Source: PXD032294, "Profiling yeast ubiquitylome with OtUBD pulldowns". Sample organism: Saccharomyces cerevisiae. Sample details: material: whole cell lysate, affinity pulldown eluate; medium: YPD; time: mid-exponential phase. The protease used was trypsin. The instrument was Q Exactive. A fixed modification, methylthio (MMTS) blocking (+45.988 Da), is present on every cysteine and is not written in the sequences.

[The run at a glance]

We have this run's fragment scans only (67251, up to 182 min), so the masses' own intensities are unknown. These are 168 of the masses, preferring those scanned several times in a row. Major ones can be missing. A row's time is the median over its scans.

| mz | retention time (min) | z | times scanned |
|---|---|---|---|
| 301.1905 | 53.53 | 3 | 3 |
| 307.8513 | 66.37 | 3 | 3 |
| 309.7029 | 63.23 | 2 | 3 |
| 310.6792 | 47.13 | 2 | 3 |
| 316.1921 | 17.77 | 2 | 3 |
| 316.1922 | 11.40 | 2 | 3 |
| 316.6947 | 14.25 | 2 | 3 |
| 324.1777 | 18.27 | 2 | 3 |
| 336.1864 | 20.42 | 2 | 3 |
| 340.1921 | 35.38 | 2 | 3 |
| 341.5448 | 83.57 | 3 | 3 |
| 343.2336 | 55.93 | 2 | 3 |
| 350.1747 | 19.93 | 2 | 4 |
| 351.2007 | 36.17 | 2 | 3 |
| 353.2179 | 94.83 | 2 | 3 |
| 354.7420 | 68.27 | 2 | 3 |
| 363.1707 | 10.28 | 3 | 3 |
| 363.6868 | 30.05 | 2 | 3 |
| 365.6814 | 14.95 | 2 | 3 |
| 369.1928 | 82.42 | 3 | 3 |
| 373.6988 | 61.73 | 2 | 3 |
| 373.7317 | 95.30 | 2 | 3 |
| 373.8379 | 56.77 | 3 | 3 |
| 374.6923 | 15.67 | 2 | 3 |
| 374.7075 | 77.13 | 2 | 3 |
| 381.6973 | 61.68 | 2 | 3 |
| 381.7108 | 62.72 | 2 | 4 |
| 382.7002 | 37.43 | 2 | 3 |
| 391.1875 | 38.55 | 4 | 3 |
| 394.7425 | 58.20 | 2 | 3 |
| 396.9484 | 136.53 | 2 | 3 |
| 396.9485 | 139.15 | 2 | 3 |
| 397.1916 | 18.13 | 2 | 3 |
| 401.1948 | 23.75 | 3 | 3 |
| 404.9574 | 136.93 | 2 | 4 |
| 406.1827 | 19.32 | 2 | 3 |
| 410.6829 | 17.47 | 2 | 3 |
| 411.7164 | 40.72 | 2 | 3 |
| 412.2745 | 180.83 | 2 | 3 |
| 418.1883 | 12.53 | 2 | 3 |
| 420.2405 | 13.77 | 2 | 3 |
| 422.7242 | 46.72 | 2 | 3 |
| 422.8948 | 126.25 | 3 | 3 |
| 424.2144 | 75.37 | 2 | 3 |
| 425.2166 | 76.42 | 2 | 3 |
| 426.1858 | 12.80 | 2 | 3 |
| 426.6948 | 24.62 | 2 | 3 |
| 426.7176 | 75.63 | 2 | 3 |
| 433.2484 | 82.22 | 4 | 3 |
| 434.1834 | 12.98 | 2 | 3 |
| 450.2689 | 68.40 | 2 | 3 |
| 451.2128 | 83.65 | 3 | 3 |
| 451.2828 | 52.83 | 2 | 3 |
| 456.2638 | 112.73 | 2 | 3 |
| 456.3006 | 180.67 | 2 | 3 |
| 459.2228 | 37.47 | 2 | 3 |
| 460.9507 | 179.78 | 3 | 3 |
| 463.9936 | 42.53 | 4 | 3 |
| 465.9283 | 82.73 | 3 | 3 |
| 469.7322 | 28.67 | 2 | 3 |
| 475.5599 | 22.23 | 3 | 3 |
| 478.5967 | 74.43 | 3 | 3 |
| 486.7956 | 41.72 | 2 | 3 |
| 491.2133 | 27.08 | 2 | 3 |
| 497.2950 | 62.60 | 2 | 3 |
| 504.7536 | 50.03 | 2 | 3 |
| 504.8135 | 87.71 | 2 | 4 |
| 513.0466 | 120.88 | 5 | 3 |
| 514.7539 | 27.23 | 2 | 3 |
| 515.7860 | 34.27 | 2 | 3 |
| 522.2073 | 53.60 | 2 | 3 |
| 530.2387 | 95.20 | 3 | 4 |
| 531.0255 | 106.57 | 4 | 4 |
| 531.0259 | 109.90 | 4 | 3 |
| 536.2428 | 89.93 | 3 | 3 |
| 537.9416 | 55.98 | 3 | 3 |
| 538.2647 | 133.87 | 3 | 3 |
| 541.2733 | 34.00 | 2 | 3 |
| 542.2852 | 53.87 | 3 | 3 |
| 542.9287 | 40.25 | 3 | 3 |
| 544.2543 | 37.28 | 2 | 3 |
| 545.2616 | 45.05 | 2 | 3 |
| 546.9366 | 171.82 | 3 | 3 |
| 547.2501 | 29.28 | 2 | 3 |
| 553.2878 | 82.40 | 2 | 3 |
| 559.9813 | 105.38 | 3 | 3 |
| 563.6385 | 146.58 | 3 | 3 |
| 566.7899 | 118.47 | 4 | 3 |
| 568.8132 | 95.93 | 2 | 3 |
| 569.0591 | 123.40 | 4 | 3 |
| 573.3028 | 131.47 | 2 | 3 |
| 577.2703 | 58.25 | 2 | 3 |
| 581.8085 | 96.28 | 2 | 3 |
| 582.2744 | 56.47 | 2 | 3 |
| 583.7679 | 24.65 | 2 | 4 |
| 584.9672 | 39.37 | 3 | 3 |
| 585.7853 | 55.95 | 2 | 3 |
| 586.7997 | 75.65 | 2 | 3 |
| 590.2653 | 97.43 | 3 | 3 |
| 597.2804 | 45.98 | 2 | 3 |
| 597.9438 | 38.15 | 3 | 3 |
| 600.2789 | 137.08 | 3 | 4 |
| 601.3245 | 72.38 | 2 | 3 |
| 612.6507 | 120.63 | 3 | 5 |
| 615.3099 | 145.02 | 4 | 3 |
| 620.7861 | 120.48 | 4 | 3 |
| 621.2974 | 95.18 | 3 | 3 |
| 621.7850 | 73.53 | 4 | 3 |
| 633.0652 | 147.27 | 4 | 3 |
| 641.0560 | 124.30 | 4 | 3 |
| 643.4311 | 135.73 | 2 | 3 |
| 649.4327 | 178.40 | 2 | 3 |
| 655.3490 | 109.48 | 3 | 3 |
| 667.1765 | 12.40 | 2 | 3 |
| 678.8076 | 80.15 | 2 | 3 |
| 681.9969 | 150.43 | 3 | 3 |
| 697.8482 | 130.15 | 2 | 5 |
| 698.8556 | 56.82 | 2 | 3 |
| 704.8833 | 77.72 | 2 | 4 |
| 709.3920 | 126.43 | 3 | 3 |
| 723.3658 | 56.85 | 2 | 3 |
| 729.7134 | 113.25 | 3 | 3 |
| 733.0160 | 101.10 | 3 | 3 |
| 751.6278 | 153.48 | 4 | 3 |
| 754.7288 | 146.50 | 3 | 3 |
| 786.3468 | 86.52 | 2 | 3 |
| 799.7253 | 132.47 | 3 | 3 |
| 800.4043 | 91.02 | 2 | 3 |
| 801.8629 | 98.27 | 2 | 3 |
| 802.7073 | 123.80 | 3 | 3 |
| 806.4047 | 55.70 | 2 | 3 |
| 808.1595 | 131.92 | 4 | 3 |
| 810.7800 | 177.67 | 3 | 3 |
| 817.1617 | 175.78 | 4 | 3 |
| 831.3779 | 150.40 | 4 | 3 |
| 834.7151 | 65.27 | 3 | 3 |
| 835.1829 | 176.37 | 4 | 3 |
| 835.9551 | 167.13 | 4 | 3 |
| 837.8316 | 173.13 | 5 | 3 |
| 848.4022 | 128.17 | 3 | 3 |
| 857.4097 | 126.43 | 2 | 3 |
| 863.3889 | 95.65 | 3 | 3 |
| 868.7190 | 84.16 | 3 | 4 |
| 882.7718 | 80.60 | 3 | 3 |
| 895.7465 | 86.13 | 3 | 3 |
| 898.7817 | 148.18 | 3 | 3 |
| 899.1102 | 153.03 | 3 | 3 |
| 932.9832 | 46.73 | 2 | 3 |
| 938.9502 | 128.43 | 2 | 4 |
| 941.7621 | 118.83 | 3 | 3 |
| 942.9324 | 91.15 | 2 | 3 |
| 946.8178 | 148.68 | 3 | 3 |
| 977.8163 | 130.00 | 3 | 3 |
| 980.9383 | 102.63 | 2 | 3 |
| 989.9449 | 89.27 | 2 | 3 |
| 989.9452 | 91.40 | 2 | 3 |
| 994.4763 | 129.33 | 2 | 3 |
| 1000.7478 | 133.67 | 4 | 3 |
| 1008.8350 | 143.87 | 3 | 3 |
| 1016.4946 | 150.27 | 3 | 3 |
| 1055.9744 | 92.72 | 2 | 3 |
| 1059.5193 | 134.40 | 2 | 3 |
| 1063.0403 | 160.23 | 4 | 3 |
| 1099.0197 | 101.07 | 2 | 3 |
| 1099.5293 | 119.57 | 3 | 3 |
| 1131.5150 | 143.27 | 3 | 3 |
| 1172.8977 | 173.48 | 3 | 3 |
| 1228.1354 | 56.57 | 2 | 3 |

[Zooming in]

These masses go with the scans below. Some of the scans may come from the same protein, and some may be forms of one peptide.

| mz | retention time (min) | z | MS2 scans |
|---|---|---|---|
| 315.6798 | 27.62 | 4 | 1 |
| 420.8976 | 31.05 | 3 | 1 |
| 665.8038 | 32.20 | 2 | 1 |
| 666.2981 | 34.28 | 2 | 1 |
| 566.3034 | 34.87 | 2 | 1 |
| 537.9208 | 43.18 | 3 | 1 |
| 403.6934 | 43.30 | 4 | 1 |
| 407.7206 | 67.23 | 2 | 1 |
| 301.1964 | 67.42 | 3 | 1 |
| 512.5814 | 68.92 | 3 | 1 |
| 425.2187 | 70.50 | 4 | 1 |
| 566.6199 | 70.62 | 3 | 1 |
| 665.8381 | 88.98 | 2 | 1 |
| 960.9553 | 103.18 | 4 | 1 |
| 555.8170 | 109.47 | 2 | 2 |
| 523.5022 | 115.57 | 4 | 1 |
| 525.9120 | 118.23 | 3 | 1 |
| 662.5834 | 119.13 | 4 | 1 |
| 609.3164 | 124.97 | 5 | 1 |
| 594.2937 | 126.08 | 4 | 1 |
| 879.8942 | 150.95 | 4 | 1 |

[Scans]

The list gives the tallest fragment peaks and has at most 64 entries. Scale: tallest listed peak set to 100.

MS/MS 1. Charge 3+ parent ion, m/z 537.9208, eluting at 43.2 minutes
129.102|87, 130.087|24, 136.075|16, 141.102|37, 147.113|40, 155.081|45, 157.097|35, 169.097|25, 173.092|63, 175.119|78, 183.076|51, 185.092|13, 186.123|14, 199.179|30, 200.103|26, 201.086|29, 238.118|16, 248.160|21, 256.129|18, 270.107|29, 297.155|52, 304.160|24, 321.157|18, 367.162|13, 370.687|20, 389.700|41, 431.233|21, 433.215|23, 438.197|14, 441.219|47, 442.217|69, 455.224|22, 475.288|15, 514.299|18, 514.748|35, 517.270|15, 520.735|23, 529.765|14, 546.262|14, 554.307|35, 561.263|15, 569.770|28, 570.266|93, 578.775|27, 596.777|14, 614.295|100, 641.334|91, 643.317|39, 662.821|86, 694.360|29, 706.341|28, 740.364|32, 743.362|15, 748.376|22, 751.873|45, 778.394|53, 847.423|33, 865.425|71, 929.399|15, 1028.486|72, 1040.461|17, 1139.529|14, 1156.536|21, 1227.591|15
Fragment assignments: y1 (175.119), y2 (304.160), y3 (441.219), y4 (554.307), y5 (641.334), y6 (778.394), y6(2+) (389.700), y7 (865.425), y7(2+) (433.215), y8 (1028.486), y8(2+) (514.748), y9 (1156.536), y9(2+) (578.775), y10 (1227.591), y10(2+) (614.295), y11(2+) (662.821), y11(3+) (442.217), y12(2+) (706.341), b2 (201.086), y7-H2O (847.423), y9-NH3 (1139.529), y9-H2O(2+) (569.770), y9-NH3(2+) (570.266), b2-H2O (183.076), b3-H2O (270.107), b4-H2O (367.162), b5-H2O (438.197), a2 (173.092), int. PA-CO (141.102), int. SP-CO (157.097), int. PA (169.097), int. SP (185.092), int. AQ (200.103), int. ASP-H2O (238.118), int. ASP (256.129), int. PAQ (297.155), imm Y (136.075)
Suggested sequence: EASPAQYSHSLHER (very strong, 99%)
Protein: Valine/tyrosine/tryptophan amino-acid permease 1 (TAT1, P38085)

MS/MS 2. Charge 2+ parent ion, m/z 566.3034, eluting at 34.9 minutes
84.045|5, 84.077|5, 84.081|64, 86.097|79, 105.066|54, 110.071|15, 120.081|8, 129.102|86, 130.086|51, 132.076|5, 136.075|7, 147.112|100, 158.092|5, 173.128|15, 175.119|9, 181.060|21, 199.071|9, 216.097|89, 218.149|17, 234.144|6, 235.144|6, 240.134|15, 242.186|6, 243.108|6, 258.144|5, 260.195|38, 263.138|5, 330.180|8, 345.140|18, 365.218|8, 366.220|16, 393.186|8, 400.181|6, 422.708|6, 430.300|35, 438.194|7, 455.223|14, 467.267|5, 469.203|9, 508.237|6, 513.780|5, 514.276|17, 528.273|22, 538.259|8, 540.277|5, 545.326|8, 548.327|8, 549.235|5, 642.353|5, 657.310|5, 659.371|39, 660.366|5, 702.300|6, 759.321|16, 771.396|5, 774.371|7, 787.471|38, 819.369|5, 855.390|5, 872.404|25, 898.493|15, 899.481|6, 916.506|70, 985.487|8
Fragment assignments: y1 (147.112), y2 (260.195), y4 (430.300), y5 (545.326), y6 (659.371), y7 (787.471), y8 (916.506), b2 (216.097), b3 (345.140), b6 (702.300), b7 (759.321), b8 (872.404), b9 (985.487), y1-H2O (129.102), y1-NH3 (130.086), y2-H2O (242.186), y6-NH3 (642.353), y8-H2O (898.493), y8-NH3 (899.481), y9-H2O(2+) (513.780), y9-NH3(2+) (514.276), b2-NH3 (199.071), b4-H2O (455.223), b8-NH3 (855.390), int. EK-H2O (240.134), int. EK (258.144), int. NDGL (400.181), imm E-H2O (84.045), imm K-NH3 (84.081), imm L/I (86.097)
Suggested sequence: SQEKNDGLLK (very strong, 99%)
Protein: NADPH-dependent aldehyde reductase ARI1 (ARI1, P53111) (or a close relative)

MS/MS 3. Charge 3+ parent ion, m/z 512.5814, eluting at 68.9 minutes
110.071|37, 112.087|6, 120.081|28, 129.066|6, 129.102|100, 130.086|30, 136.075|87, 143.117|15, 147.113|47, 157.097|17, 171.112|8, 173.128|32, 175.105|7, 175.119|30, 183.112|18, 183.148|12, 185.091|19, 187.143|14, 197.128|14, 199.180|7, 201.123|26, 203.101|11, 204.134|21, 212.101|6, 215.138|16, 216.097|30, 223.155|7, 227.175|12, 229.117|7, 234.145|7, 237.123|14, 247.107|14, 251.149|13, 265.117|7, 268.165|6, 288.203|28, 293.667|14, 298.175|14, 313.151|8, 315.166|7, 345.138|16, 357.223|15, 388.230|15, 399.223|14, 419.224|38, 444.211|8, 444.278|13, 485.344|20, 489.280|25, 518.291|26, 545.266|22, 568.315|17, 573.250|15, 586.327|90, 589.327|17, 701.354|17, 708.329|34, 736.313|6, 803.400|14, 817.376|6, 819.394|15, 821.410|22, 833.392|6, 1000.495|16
Fragment assignments: y1 (175.119), y3 (388.230), y4 (489.280), y5 (586.327), y5(2+) (293.667), y6 (701.354), b2 (216.097), b3 (345.138), b4 (444.211), b5 (573.250), b6 (736.313), y5-H2O (568.315), b7-H2O (817.376), int. PTV (298.175), int. TVN (315.166), imm R-NH3 (112.087), imm Y (136.075)
Suggested sequence: SQEVEYVDPTVNR (very strong, 99%)
Protein: 26S proteasome regulatory subunit RPN7 (RPN7, Q06103)

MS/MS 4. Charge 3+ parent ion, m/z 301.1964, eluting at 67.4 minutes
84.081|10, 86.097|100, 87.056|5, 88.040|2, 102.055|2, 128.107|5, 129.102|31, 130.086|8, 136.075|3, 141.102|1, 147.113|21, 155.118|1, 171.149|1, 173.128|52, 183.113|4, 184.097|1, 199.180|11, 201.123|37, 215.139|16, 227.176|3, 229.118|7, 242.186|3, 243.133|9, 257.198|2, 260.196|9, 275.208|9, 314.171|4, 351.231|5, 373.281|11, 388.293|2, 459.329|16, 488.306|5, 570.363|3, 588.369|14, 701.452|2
Fragment assignments: y1 (147.113), y2 (275.208), y3 (388.293), y4 (459.329), y5 (588.369), y6 (701.452), y6(2+) (351.231), b2 (201.123), y1-H2O (129.102), y1-NH3 (130.086), y2-H2O (257.198), y5-H2O (570.363), b2-H2O (183.113), a2 (173.128), int. IL-CO (199.180), int. LE-CO (215.139), int. IL (227.176), int. IK (242.186), int. LE (243.133), int. LEA (314.171), imm K-NH3 (84.081), imm L/I (86.097), imm E (102.055)
Suggested sequence: SILEAIKK (very strong, 98%)
Protein: NADPH-dependent aldehyde reductase ARI1 (ARI1, P53111)

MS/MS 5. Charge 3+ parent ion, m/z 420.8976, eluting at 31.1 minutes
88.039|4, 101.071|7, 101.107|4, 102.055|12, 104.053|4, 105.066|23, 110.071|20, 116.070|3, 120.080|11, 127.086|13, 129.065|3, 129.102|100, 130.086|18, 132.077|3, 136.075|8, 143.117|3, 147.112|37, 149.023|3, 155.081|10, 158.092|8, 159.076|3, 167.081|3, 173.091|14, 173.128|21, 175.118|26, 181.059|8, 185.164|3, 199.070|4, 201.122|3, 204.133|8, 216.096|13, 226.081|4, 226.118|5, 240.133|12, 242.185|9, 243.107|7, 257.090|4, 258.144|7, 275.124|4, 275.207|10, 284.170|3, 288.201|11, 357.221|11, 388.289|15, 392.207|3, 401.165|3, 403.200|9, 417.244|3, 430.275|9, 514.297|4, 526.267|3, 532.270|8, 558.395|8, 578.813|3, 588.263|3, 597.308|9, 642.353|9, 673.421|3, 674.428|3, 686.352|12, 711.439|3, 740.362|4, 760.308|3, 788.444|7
Compared with scan 2, the neutral mass is about 129.08 Da heavier. Recurring here: that scan's b2 and y1. Shifted by that mass: that scan's y6 to 788.444 (y7 here).
Fragment assignments: y1 (147.112), y2 (275.207), y3 (388.289), y5 (558.395), y6 (673.421), y7 (788.444), b2 (216.096), b5 (588.263), b7 (760.308), y1-H2O (129.102), y1-NH3 (130.086), y9-H2O(2+) (514.297), y10-NH3(2+) (578.813), b2-NH3 (199.070), int. N(deam)DGL (401.165), imm D (88.039), imm Q (101.071), imm K (101.107), imm E (102.055)
Suggested sequence: SQEKN(deam)DGLLKK (very strong, 99%)
Protein: NADPH-dependent aldehyde reductase ARI1 (ARI1, P53111) (or a close relative)

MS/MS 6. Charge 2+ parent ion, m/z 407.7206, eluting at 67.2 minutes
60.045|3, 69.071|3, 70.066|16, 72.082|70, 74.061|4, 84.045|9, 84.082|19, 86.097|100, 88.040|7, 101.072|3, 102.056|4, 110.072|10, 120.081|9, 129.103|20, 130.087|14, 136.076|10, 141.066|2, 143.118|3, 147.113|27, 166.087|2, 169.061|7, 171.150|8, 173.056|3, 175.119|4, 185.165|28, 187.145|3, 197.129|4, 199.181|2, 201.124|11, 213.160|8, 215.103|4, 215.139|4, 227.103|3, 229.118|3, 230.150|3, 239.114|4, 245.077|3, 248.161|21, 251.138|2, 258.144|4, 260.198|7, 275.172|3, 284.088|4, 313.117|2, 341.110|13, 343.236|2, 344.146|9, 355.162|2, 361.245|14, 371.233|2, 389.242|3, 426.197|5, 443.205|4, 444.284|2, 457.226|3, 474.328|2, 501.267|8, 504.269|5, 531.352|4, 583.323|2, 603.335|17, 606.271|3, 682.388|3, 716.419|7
Fragment assignments: y1 (147.113), y2 (248.161), y3 (361.245), y4 (474.328), y5 (531.352), b2 (169.061), b3 (284.088), b4 (341.110), y1-H2O (129.103), y1-NH3 (130.087), y2-H2O (230.150), y3-H2O (343.236), a1 (84.045), a2 (141.066), a4 (313.117), imm T (74.061), imm K-NH3 (84.082), imm L/I (86.097), imm D (88.040), imm Q (101.072)
Suggested sequence: (pyro)-QGDGLLTK (very strong, 99%)
Protein: 26S proteasome regulatory subunit RPN7 (RPN7, Q06103)

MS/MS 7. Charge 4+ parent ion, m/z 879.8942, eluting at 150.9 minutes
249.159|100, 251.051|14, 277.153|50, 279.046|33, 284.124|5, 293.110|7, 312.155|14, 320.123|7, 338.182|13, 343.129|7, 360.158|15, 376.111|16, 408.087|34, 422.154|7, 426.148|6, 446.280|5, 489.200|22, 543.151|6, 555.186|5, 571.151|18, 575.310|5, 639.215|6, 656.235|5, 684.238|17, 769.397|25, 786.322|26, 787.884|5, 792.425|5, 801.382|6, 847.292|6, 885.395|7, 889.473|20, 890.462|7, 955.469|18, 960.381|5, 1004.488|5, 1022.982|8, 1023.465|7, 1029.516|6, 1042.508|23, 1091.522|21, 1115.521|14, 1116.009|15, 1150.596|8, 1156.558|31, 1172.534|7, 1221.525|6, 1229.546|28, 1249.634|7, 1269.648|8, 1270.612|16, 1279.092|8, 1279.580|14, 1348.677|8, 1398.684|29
Fragment assignments: y3 (446.280), y4 (575.310), y7 (889.473), y8 (1004.488), y9 (1091.522), y11 (1348.677), y17(2+) (1022.982), y19(2+) (1115.521), y20(2+) (1172.534), y21(2+) (1229.546), y22(2+) (1279.092), b2 (277.153), b3 (426.148), b4 (555.186), b5 (684.238), b6 (847.292), b7 (960.381), a2 (249.159), a5 (656.235), int. CEE (408.087), int. EEY (422.154), int. CEEY (571.151)
Suggested sequence: YLCEEYLVNNGQSDLEHDEKSDSLNEWIK (very strong, 99%)
Protein: 26S proteasome regulatory subunit RPN7 (RPN7, Q06103)

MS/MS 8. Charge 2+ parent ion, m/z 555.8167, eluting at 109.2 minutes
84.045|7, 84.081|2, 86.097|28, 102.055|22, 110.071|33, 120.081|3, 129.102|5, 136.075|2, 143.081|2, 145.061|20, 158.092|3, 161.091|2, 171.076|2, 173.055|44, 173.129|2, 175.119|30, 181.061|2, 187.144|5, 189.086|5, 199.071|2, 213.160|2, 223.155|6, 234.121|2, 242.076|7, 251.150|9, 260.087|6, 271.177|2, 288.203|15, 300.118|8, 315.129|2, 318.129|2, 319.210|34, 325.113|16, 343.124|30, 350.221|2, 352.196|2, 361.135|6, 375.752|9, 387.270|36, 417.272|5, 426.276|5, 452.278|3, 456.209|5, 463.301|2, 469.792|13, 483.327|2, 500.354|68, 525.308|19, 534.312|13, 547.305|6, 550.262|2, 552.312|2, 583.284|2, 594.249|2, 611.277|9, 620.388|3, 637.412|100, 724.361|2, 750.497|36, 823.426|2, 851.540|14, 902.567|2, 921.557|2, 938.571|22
Fragment assignments: nothing assigned
Suggested sequence: not identified

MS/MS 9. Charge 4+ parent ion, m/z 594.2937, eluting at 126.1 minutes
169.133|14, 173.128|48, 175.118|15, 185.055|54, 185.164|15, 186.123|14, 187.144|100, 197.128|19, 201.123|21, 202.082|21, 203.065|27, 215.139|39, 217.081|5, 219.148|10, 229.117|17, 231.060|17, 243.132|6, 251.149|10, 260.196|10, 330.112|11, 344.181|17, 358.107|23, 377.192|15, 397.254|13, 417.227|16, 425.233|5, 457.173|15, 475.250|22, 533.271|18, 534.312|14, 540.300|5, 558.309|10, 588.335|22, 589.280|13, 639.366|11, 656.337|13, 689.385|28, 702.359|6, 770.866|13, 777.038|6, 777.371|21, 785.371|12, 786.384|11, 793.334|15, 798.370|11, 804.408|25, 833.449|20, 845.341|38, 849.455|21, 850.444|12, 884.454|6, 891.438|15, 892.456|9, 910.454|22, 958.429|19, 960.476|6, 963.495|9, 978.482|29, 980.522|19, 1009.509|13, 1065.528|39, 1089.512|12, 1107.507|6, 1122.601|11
Fragment assignments: y2 (260.196), y3 (397.254), y4 (534.312), y7 (849.455), y7(2+) (425.233), y9 (1065.528), y9(2+) (533.271), y11(2+) (656.337), y15(2+) (884.454), b2 (231.060), y8-H2O (960.476), a2 (203.065)
Suggested sequence: DDPAAHITLEFVSESDIHHLK (strong, 90%)
Protein: Ubiquitin-conjugating enzyme E2 1 (UBC1, P21734)

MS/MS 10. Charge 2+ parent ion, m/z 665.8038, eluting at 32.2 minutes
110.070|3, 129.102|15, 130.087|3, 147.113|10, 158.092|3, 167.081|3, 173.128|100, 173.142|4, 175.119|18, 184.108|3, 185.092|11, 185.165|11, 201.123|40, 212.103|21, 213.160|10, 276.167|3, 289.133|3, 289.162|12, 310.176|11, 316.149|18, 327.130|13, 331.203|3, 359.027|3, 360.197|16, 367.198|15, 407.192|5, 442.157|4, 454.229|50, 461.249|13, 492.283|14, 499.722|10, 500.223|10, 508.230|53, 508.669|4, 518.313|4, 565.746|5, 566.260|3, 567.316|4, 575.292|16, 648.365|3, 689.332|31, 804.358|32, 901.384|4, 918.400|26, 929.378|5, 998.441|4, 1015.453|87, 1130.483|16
Fragment assignments: y1 (175.119), y2 (289.162), y3 (360.197), y4 (461.249), y5 (575.292), y6 (689.332), y7 (804.358), y8 (918.400), y9 (1015.453), y9(2+) (508.230), y10 (1130.483), y10(2+) (565.746), b2 (201.123), b3 (316.149), y1-NH3 (158.092), y8-NH3 (901.384), y9-NH3(2+) (499.722), a2 (173.128), int. PN-CO (184.108), int. PN (212.103), int. DPN (327.130), int. DPND (442.157), y9-NH3(2+) M+1 (500.223)
Suggested sequence: SLDPNDNNTANR (very strong, 99%)
Protein: Ubiquitin-conjugating enzyme E2 1 (UBC1, P21734)

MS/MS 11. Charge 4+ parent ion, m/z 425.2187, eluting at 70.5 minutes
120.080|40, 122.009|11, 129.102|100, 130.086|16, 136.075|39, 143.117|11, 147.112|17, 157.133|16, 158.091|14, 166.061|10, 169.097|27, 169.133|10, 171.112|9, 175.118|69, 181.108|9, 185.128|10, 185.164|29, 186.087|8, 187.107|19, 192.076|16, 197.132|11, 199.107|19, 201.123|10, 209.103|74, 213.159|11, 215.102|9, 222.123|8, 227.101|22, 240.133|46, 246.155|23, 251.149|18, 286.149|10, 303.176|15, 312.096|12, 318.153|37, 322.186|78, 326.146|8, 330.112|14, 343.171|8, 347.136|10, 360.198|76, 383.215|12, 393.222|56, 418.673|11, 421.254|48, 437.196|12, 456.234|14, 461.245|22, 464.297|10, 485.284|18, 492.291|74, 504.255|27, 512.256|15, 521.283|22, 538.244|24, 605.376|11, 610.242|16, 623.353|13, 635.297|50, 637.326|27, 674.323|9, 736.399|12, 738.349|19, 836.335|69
Fragment assignments: y1 (175.118), y2 (303.176), y3 (360.198), y4 (461.245), y5 (610.242), y7 (836.335), y7(2+) (418.673), b2 (209.103), b3 (322.186), b4 (421.254), b5 (492.291), b6 (605.376), y1-NH3 (158.091), y2-NH3 (286.149), y3-NH3 (343.171), y4-H2O(2+) (222.123), a2 (181.108), a5 (464.297)
Suggested sequence: AHLVAIEKPECTGQR (very strong, 99%)
Protein: NADPH-dependent aldehyde reductase ARI1 (ARI1, P53111)

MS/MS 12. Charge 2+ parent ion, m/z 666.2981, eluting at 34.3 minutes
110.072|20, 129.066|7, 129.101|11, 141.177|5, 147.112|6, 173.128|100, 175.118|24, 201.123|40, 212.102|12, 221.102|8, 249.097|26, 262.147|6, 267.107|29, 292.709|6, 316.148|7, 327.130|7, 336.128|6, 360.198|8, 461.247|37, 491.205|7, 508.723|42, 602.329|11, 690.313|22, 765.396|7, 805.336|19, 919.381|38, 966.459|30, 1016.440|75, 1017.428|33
Compared with scan 10, the neutral mass is about 0.99 Da heavier. Recurring here: scan 10's b2, b3, y1, y3 and y4. Shifted by that mass, divided by the ion's charge: scan 10's y6 to 690.313, y7 to 805.336, y8 to 919.381, y9 to 1016.440, y9(2+) to 508.723.
Fragment assignments: y1 (175.118), y3 (360.198), y4 (461.247), y6 (690.313), y7 (805.336), y8 (919.381), y9 (1016.440), y9(2+) (508.723), b2 (201.123), b3 (316.148), a2 (173.128), int. PN (212.102), int. DPN (327.130)
Suggested sequence: SLDPNDNN(deam)TANR (strong, 90%); alternatively SLDPNDN(deam)NTANR (very weak, 5%)
The peaks do not settle the modification site.
Protein: Ubiquitin-conjugating enzyme E2 1 (UBC1, P21734)

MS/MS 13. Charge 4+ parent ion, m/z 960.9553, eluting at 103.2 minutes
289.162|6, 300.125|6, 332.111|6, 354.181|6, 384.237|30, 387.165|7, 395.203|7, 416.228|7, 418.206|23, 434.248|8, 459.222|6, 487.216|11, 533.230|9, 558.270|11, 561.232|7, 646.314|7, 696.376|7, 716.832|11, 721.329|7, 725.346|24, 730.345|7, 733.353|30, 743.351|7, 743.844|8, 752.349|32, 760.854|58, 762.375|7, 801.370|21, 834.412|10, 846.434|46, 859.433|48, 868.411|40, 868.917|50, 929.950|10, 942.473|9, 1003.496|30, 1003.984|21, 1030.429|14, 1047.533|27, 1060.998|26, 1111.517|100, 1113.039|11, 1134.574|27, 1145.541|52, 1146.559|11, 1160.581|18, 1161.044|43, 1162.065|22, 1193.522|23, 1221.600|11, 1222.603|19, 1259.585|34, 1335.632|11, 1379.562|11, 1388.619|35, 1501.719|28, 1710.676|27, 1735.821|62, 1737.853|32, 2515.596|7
Fragment assignments: y2 (289.162), y3 (418.206), y4 (533.230), y5 (646.314), y6 (733.353), y7 (846.434), y10 (1145.541), y11 (1259.585), y12 (1388.619), y13 (1501.719), y15 (1735.821), y15(2+) (868.411), y18(2+) (1003.496), y19(2+) (1060.998), y20(2+) (1111.517), y21(2+) (1161.044), b4 (384.237), b7 (696.376), b8 (859.433), b10 (1047.533), b11 (1134.574), b12 (1221.600), b13 (1335.632), b14(2+) (725.346), b15(2+) (760.854), b9-H2O (942.473), b14-NH3(2+) (716.832), b15-NH3(2+) (752.349), int. SNNA (387.165), y15(2+) M+1 (868.917)
Suggested sequence: GGIRPNTYTSSSNNAVTN(deam)GNVPHIENPSDLSLDENR (moderate, 80%); alternatively GGIRPNTYTSSSNNAVTNGN(deam)VPHIENPSDLSLDENR (very weak, 10%)
Protein: Fork head protein homolog 1 (FKH1, P40466)

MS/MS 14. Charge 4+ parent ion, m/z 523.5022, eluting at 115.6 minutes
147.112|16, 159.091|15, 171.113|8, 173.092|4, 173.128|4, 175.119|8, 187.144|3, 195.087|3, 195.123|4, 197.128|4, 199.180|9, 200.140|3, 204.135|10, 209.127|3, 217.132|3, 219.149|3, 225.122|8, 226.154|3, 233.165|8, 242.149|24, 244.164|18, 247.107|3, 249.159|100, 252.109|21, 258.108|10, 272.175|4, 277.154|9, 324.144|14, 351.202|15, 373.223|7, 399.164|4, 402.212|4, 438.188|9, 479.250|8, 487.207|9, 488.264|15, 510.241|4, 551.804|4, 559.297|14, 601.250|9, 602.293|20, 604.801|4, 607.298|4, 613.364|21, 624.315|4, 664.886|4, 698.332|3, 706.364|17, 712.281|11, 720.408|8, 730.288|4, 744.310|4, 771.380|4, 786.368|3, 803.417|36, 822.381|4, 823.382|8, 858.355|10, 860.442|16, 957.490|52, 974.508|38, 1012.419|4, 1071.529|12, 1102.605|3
Fragment assignments: y1 (147.112), y3 (351.202), y4 (488.264), y5 (559.297), y6 (706.364), y7 (803.417), y7(2+) (402.212), y8 (860.442), y9 (957.490), y9(2+) (479.250), y10 (1071.529), y11(2+) (604.801), b2 (277.154), a2 (249.159), int. IG (171.113), int. HG (195.087), int. IGA (242.149), int. HN (252.109), int. GAE (258.108), int. WH (324.144), int. WHN (438.188), int. YWH (487.207), int. PFAHG (510.241), int. YWHN (601.250), int. PGPFAH (607.298), imm W (159.091)
Suggested sequence: YIGAEYWHNPGPFAHGFK (very strong, 99%)
Protein: Valine/tyrosine/tryptophan amino-acid permease 1 (TAT1, P38085)

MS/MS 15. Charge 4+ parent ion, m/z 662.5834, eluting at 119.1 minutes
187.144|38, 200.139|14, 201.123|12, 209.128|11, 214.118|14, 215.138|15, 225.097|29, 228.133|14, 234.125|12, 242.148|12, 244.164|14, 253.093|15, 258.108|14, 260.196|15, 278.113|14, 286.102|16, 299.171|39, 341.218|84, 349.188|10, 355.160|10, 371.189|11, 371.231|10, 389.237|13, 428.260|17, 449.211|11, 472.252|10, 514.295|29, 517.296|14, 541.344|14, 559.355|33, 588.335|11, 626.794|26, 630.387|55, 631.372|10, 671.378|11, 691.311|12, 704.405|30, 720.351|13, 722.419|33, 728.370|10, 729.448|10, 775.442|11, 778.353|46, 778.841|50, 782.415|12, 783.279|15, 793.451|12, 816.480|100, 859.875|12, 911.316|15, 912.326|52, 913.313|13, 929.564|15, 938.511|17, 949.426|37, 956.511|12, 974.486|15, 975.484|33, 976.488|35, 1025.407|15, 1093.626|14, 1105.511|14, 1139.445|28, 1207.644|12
Fragment assignments: y2 (260.196), y3 (389.237), y4 (517.296), y5 (630.387), y6 (729.448), y7 (816.480), y8 (929.564), y10 (1207.644), b13(2+) (778.353), b14(2+) (859.875), y3-H2O (371.231), b3-H2O (286.102), int. VLQ (341.218), int. LQE (371.189), int. PVHD (449.211)
Suggested sequence: SSEYYSRPHPVHDYISVLQELK (strong, 90%)
Protein: Alcohol O-acetyltransferase 1 (ATF1, P40353)

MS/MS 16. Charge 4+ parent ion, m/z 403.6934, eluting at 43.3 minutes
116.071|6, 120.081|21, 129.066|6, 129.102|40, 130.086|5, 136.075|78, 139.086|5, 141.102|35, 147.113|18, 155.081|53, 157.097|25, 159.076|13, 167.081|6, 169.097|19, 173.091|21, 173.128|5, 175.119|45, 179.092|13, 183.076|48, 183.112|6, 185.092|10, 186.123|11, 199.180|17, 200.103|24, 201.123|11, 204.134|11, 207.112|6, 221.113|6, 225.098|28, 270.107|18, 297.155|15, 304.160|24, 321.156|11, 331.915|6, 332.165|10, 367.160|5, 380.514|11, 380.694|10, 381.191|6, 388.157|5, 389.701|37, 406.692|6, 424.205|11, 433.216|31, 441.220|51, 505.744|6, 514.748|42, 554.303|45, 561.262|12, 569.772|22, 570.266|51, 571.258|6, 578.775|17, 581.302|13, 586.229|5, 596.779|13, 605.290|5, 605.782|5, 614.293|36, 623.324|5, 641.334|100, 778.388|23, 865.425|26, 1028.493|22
Same neutral mass as scan 1, in a different charge state and at about the same time. The peaks in common include scan 1's y6, y6(2+), y7, y7(2+), y8, y8(2+), y9(2+) and y10(2+).
Fragment assignments: y1 (175.119), y2 (304.160), y3 (441.220), y3(2+) (221.113), y4 (554.303), y5 (641.334), y6 (778.388), y6(2+) (389.701), y7 (865.425), y7(2+) (433.216), y8 (1028.493), y8(2+) (514.748), y9(2+) (578.775), y10(2+) (614.293), y11(4+) (331.915), y5-H2O (623.324), y6-H2O(2+) (380.694), y6-NH3(2+) (381.191), y8-H2O(2+) (505.744), y9-H2O(2+) (569.772), y9-NH3(2+) (570.266), y10-H2O(2+) (605.290), y10-NH3(2+) (605.782), b2-H2O (183.076), b3-H2O (270.107), b4-H2O (367.160), a2 (173.091), int. PA-CO (141.102), int. SP-CO (157.097), int. AS (159.076), int. SP-H2O (167.081), int. PA (169.097), int. SL-CO (173.128), int. SL-H2O (183.112), int. SP (185.092), int. AQ (200.103), int. SL (201.123), int. SH (225.098), int. PAQ (297.155), int. YSH (388.157), imm Y (136.075)
Suggested sequence: EASPAQYSHSLHER (very strong, 99%)
Protein: Valine/tyrosine/tryptophan amino-acid permease 1 (TAT1, P38085)

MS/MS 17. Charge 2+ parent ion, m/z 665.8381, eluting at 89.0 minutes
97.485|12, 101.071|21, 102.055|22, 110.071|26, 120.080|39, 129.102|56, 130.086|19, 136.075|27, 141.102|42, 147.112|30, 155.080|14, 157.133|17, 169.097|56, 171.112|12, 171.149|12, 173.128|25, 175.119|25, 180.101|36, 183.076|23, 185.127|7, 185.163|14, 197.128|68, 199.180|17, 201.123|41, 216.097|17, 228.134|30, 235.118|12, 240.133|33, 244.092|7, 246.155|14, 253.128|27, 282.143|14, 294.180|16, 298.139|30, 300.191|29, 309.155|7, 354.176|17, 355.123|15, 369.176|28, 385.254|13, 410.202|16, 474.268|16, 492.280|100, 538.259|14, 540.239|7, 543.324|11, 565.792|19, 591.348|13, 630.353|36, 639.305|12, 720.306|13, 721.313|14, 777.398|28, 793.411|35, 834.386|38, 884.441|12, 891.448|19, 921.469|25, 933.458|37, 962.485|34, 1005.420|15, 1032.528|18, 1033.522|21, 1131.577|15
Fragment assignments: y1 (147.112), y2 (294.180), y4 (492.280), y5 (591.348), y8 (891.448), y9 (962.485), y10 (1033.522), y11(2+) (565.792), b3 (298.139), b4 (369.176), y1-H2O (129.102), y1-NH3 (130.086), y4-H2O (474.268), b2-H2O (183.076), a1 (102.055), int. APA (240.133), int. PAAN (354.176), int. PAANGE (540.239), imm F (120.080)
Suggested sequence: (ac)-SAPAANGEVPTFK (very strong, 99%)
Protein: GTP-binding nuclear protein GSP1/CNR1 (GSP1, P32835)

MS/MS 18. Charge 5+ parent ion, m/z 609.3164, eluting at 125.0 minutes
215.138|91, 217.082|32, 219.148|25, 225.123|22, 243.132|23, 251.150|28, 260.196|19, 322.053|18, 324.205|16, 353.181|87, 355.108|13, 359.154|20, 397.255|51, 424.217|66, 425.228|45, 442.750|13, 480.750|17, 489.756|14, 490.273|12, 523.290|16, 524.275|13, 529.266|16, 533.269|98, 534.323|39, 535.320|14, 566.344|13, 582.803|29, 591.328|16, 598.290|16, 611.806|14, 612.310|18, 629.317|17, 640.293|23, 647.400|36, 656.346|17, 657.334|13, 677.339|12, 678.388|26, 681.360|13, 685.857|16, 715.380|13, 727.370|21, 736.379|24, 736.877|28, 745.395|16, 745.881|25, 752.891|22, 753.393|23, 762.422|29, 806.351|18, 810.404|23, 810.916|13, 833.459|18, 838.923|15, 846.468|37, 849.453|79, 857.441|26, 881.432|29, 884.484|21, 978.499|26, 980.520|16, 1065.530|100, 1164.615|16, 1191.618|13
Against scan 9, the neutral mass is about 668.40 Da heavier. Recurring here: scan 9's y2, y3, y4, y7, y7(2+), y9, y9(2+) and y11(2+).
Fragment assignments: y2 (260.196), y3 (397.255), y4 (534.323), y5 (647.400), y5(2+) (324.205), y6 (762.422), y7 (849.453), y7(2+) (425.228), y8 (978.499), y8(2+) (489.756), y9 (1065.530), y9(2+) (533.269), y10 (1164.615), y10(2+) (582.803), y11(2+) (656.346), y15(2+) (884.484), y19(3+) (715.380), b2 (243.132), b14(2+) (745.395), y8-H2O(2+) (480.750), b2-H2O (225.123), b3-H2O (353.181), b4-H2O (424.217), b5-H2O (523.290), b5-NH3 (524.275), b8-H2O (881.432), b12-H2O(2+) (629.317), b13-H2O(2+) (685.857), b14-H2O(2+) (736.379), b14-NH3(2+) (736.877), b16-H2O(2+) (857.441), b18-H2O(2+) (980.520), a2 (215.138), int. SE (217.082), int. HI (251.150), int. KDD (359.154), int. PAAHI (490.273), int. PAAHIT (591.328)
Suggested sequence: EIQAVKDDPAAHITLEFVSESDIHHLK (very strong, 99%)
Protein: Ubiquitin-conjugating enzyme E2 1 (UBC1, P21734)

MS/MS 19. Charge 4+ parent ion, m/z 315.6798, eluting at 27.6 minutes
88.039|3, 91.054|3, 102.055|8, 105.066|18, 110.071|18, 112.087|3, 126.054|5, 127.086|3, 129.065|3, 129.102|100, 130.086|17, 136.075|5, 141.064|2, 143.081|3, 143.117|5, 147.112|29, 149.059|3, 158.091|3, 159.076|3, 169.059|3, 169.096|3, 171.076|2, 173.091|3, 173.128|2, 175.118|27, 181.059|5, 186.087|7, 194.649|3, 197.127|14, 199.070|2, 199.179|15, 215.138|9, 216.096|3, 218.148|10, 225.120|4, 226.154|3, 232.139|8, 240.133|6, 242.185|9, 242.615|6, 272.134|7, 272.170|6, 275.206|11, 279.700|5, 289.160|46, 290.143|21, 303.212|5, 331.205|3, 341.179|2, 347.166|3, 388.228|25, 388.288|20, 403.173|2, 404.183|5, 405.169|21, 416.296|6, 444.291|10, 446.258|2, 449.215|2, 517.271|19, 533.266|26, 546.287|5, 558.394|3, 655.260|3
Compared with scan 5, this peptide measures about 0.98 Da lighter. The peaks in common include that scan's b2, y1, y2, y3 and y5.
Fragment assignments: y1 (147.112), y2 (275.206), y3 (388.288), y3(2+) (194.649), y5 (558.394), y5(2+) (279.700), b2 (216.096), y1-H2O (129.102), y1-NH3 (130.086), b2-NH3 (199.070), imm D (88.039), imm E (102.055)
Suggested sequence: SQEKNDGLLKK (strong, 90%)
Protein: NADPH-dependent aldehyde reductase ARI1 (ARI1, P53111) (or a close relative)

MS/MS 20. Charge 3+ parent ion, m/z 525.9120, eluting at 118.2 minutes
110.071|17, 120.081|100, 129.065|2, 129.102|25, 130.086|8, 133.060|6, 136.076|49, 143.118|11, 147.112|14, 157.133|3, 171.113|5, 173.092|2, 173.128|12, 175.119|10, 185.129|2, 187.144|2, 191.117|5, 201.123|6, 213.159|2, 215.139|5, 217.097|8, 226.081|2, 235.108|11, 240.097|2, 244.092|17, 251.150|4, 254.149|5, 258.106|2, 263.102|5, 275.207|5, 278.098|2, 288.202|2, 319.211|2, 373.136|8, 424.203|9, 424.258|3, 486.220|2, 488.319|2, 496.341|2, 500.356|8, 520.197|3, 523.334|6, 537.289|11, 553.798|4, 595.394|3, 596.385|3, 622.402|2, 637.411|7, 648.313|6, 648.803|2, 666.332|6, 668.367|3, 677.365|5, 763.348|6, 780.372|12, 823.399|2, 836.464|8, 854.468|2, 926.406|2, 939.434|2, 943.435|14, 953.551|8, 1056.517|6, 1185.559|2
Fragment assignments: y1 (147.112), y2 (275.207), y3 (424.203), y4 (537.289), y5 (666.332), y6 (780.372), y7 (943.435), y8 (1056.517), y9 (1185.559), b2 (263.102), b4 (520.197), y1-H2O (129.102), y1-NH3 (130.086), y5-H2O (648.313), y6-NH3 (763.348), y7-NH3 (926.406), y10-NH3(2+) (648.803), a2 (235.108), int. QE-H2O (240.097), int. DQ (244.092), int. QE (258.106), int. CK (278.098), int. DQE (373.136), int. DQEL (486.220), imm F (120.081), imm Y (136.076)
Suggested sequence: FDQELYNELCKK (very strong, 99%)
Protein: 26S proteasome regulatory subunit RPN7 (RPN7, Q06103)

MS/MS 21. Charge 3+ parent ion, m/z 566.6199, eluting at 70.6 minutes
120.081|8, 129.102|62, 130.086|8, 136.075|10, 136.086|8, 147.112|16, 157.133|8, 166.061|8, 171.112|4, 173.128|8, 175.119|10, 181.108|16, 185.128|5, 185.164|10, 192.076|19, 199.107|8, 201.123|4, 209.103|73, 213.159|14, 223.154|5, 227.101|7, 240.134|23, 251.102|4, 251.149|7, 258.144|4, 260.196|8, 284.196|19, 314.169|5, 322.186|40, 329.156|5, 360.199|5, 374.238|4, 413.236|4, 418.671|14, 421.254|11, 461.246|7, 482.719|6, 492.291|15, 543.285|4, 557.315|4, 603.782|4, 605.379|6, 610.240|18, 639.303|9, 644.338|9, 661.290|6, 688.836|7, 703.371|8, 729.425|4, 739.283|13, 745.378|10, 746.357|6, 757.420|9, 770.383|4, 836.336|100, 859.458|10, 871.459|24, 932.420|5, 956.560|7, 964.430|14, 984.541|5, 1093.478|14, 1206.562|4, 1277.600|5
The same neutral mass as scan 11, at another charge and at about the same time. The peaks in common include that scan's b5, b6, y1, y3, y4, y5, y7 and y7(2+).
Fragment assignments: y1 (175.119), y3 (360.199), y4 (461.246), y5 (610.240), y6 (739.283), y7 (836.336), y7(2+) (418.671), y8 (964.430), y8(2+) (482.719), y9 (1093.478), y10 (1206.562), y10(2+) (603.782), y11 (1277.600), y11(2+) (639.303), y12(2+) (688.836), y13(2+) (745.378), b2 (209.103), b3 (322.186), b4 (421.254), b5 (492.291), b6 (605.379), a2 (181.108), int. AI-CO (157.133), int. VA (171.112), int. AI (185.128), int. LV-CO (185.164), int. PE-CO (199.107), int. LV (213.159), int. HL-CO (223.154), int. PE (227.101), int. EK-H2O (240.134), int. HL (251.149), int. EK (258.144), int. LVA (284.196), int. AIE (314.169), int. VAIE (413.236)
Suggested sequence: AHLVAIEKPECTGQR (very strong, 99%)
Protein: NADPH-dependent aldehyde reductase ARI1 (ARI1, P53111)

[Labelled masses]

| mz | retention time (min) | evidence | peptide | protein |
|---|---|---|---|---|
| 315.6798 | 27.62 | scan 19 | SQEKNDGLLKK | ARI1 (or a close relative) |
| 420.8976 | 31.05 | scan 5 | SQEKN(deam)DGLLKK | ARI1 (or a close relative) |
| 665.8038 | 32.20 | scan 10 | SLDPNDNNTANR | UBC1 |
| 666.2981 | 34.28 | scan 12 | SLDPNDNN(deam)TANR (site uncertain) | UBC1 |
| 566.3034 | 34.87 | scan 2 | SQEKNDGLLK | ARI1 (or a close relative) |
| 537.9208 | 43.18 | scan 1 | EASPAQYSHSLHER | TAT1 |
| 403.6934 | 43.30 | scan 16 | EASPAQYSHSLHER | TAT1 |
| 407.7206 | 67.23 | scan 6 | (pyro)-QGDGLLTK | RPN7 |
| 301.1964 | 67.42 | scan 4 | SILEAIKK | ARI1 |
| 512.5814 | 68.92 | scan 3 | SQEVEYVDPTVNR | RPN7 |
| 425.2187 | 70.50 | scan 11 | AHLVAIEKPECTGQR | ARI1 |
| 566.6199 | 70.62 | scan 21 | AHLVAIEKPECTGQR | ARI1 |
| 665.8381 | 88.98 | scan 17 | (ac)-SAPAANGEVPTFK | GSP1 |
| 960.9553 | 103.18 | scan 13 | GGIRPNTYTSSSNNAVTN(deam)GNVPHIENPSDLSLDENR (uncertain) | FKH1 |
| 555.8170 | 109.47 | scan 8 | no label | - |
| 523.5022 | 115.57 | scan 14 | YIGAEYWHNPGPFAHGFK | TAT1 |
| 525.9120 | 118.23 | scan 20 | FDQELYNELCKK | RPN7 |
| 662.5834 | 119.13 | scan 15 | SSEYYSRPHPVHDYISVLQELK | ATF1 |
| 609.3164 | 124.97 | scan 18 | EIQAVKDDPAAHITLEFVSESDIHHLK | UBC1 |
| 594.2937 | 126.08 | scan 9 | DDPAAHITLEFVSESDIHHLK | UBC1 |
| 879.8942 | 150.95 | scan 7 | YLCEEYLVNNGQSDLEHDEKSDSLNEWIK | RPN7 |

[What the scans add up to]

- Scans 1, 14 and 16: 2 peptides of Valine/tyrosine/tryptophan amino-acid permease 1 (TAT1, P38085). These scans cover residues 11-24 and 264-281 of its 619 residues.
- Scans 2, 4, 5, 11, 19 and 21: 4 peptides of NADPH-dependent aldehyde reductase ARI1 (ARI1, P53111). These scans cover residues 37-47, 110-117 and 252-266 of its 347 residues. 2 of the peptides could also come from a close relative.
- Scans 3, 6, 7 and 20: 4 peptides of 26S proteasome regulatory subunit RPN7 (RPN7, Q06103). These scans cover residues 8-20, 65-105 and 406-413 of its 429 residues.
- Scans 9, 10, 12 and 18: 3 peptides of Ubiquitin-conjugating enzyme E2 1 (UBC1, P21734). These scans cover residues 10-36 and 197-208 of its 215 residues.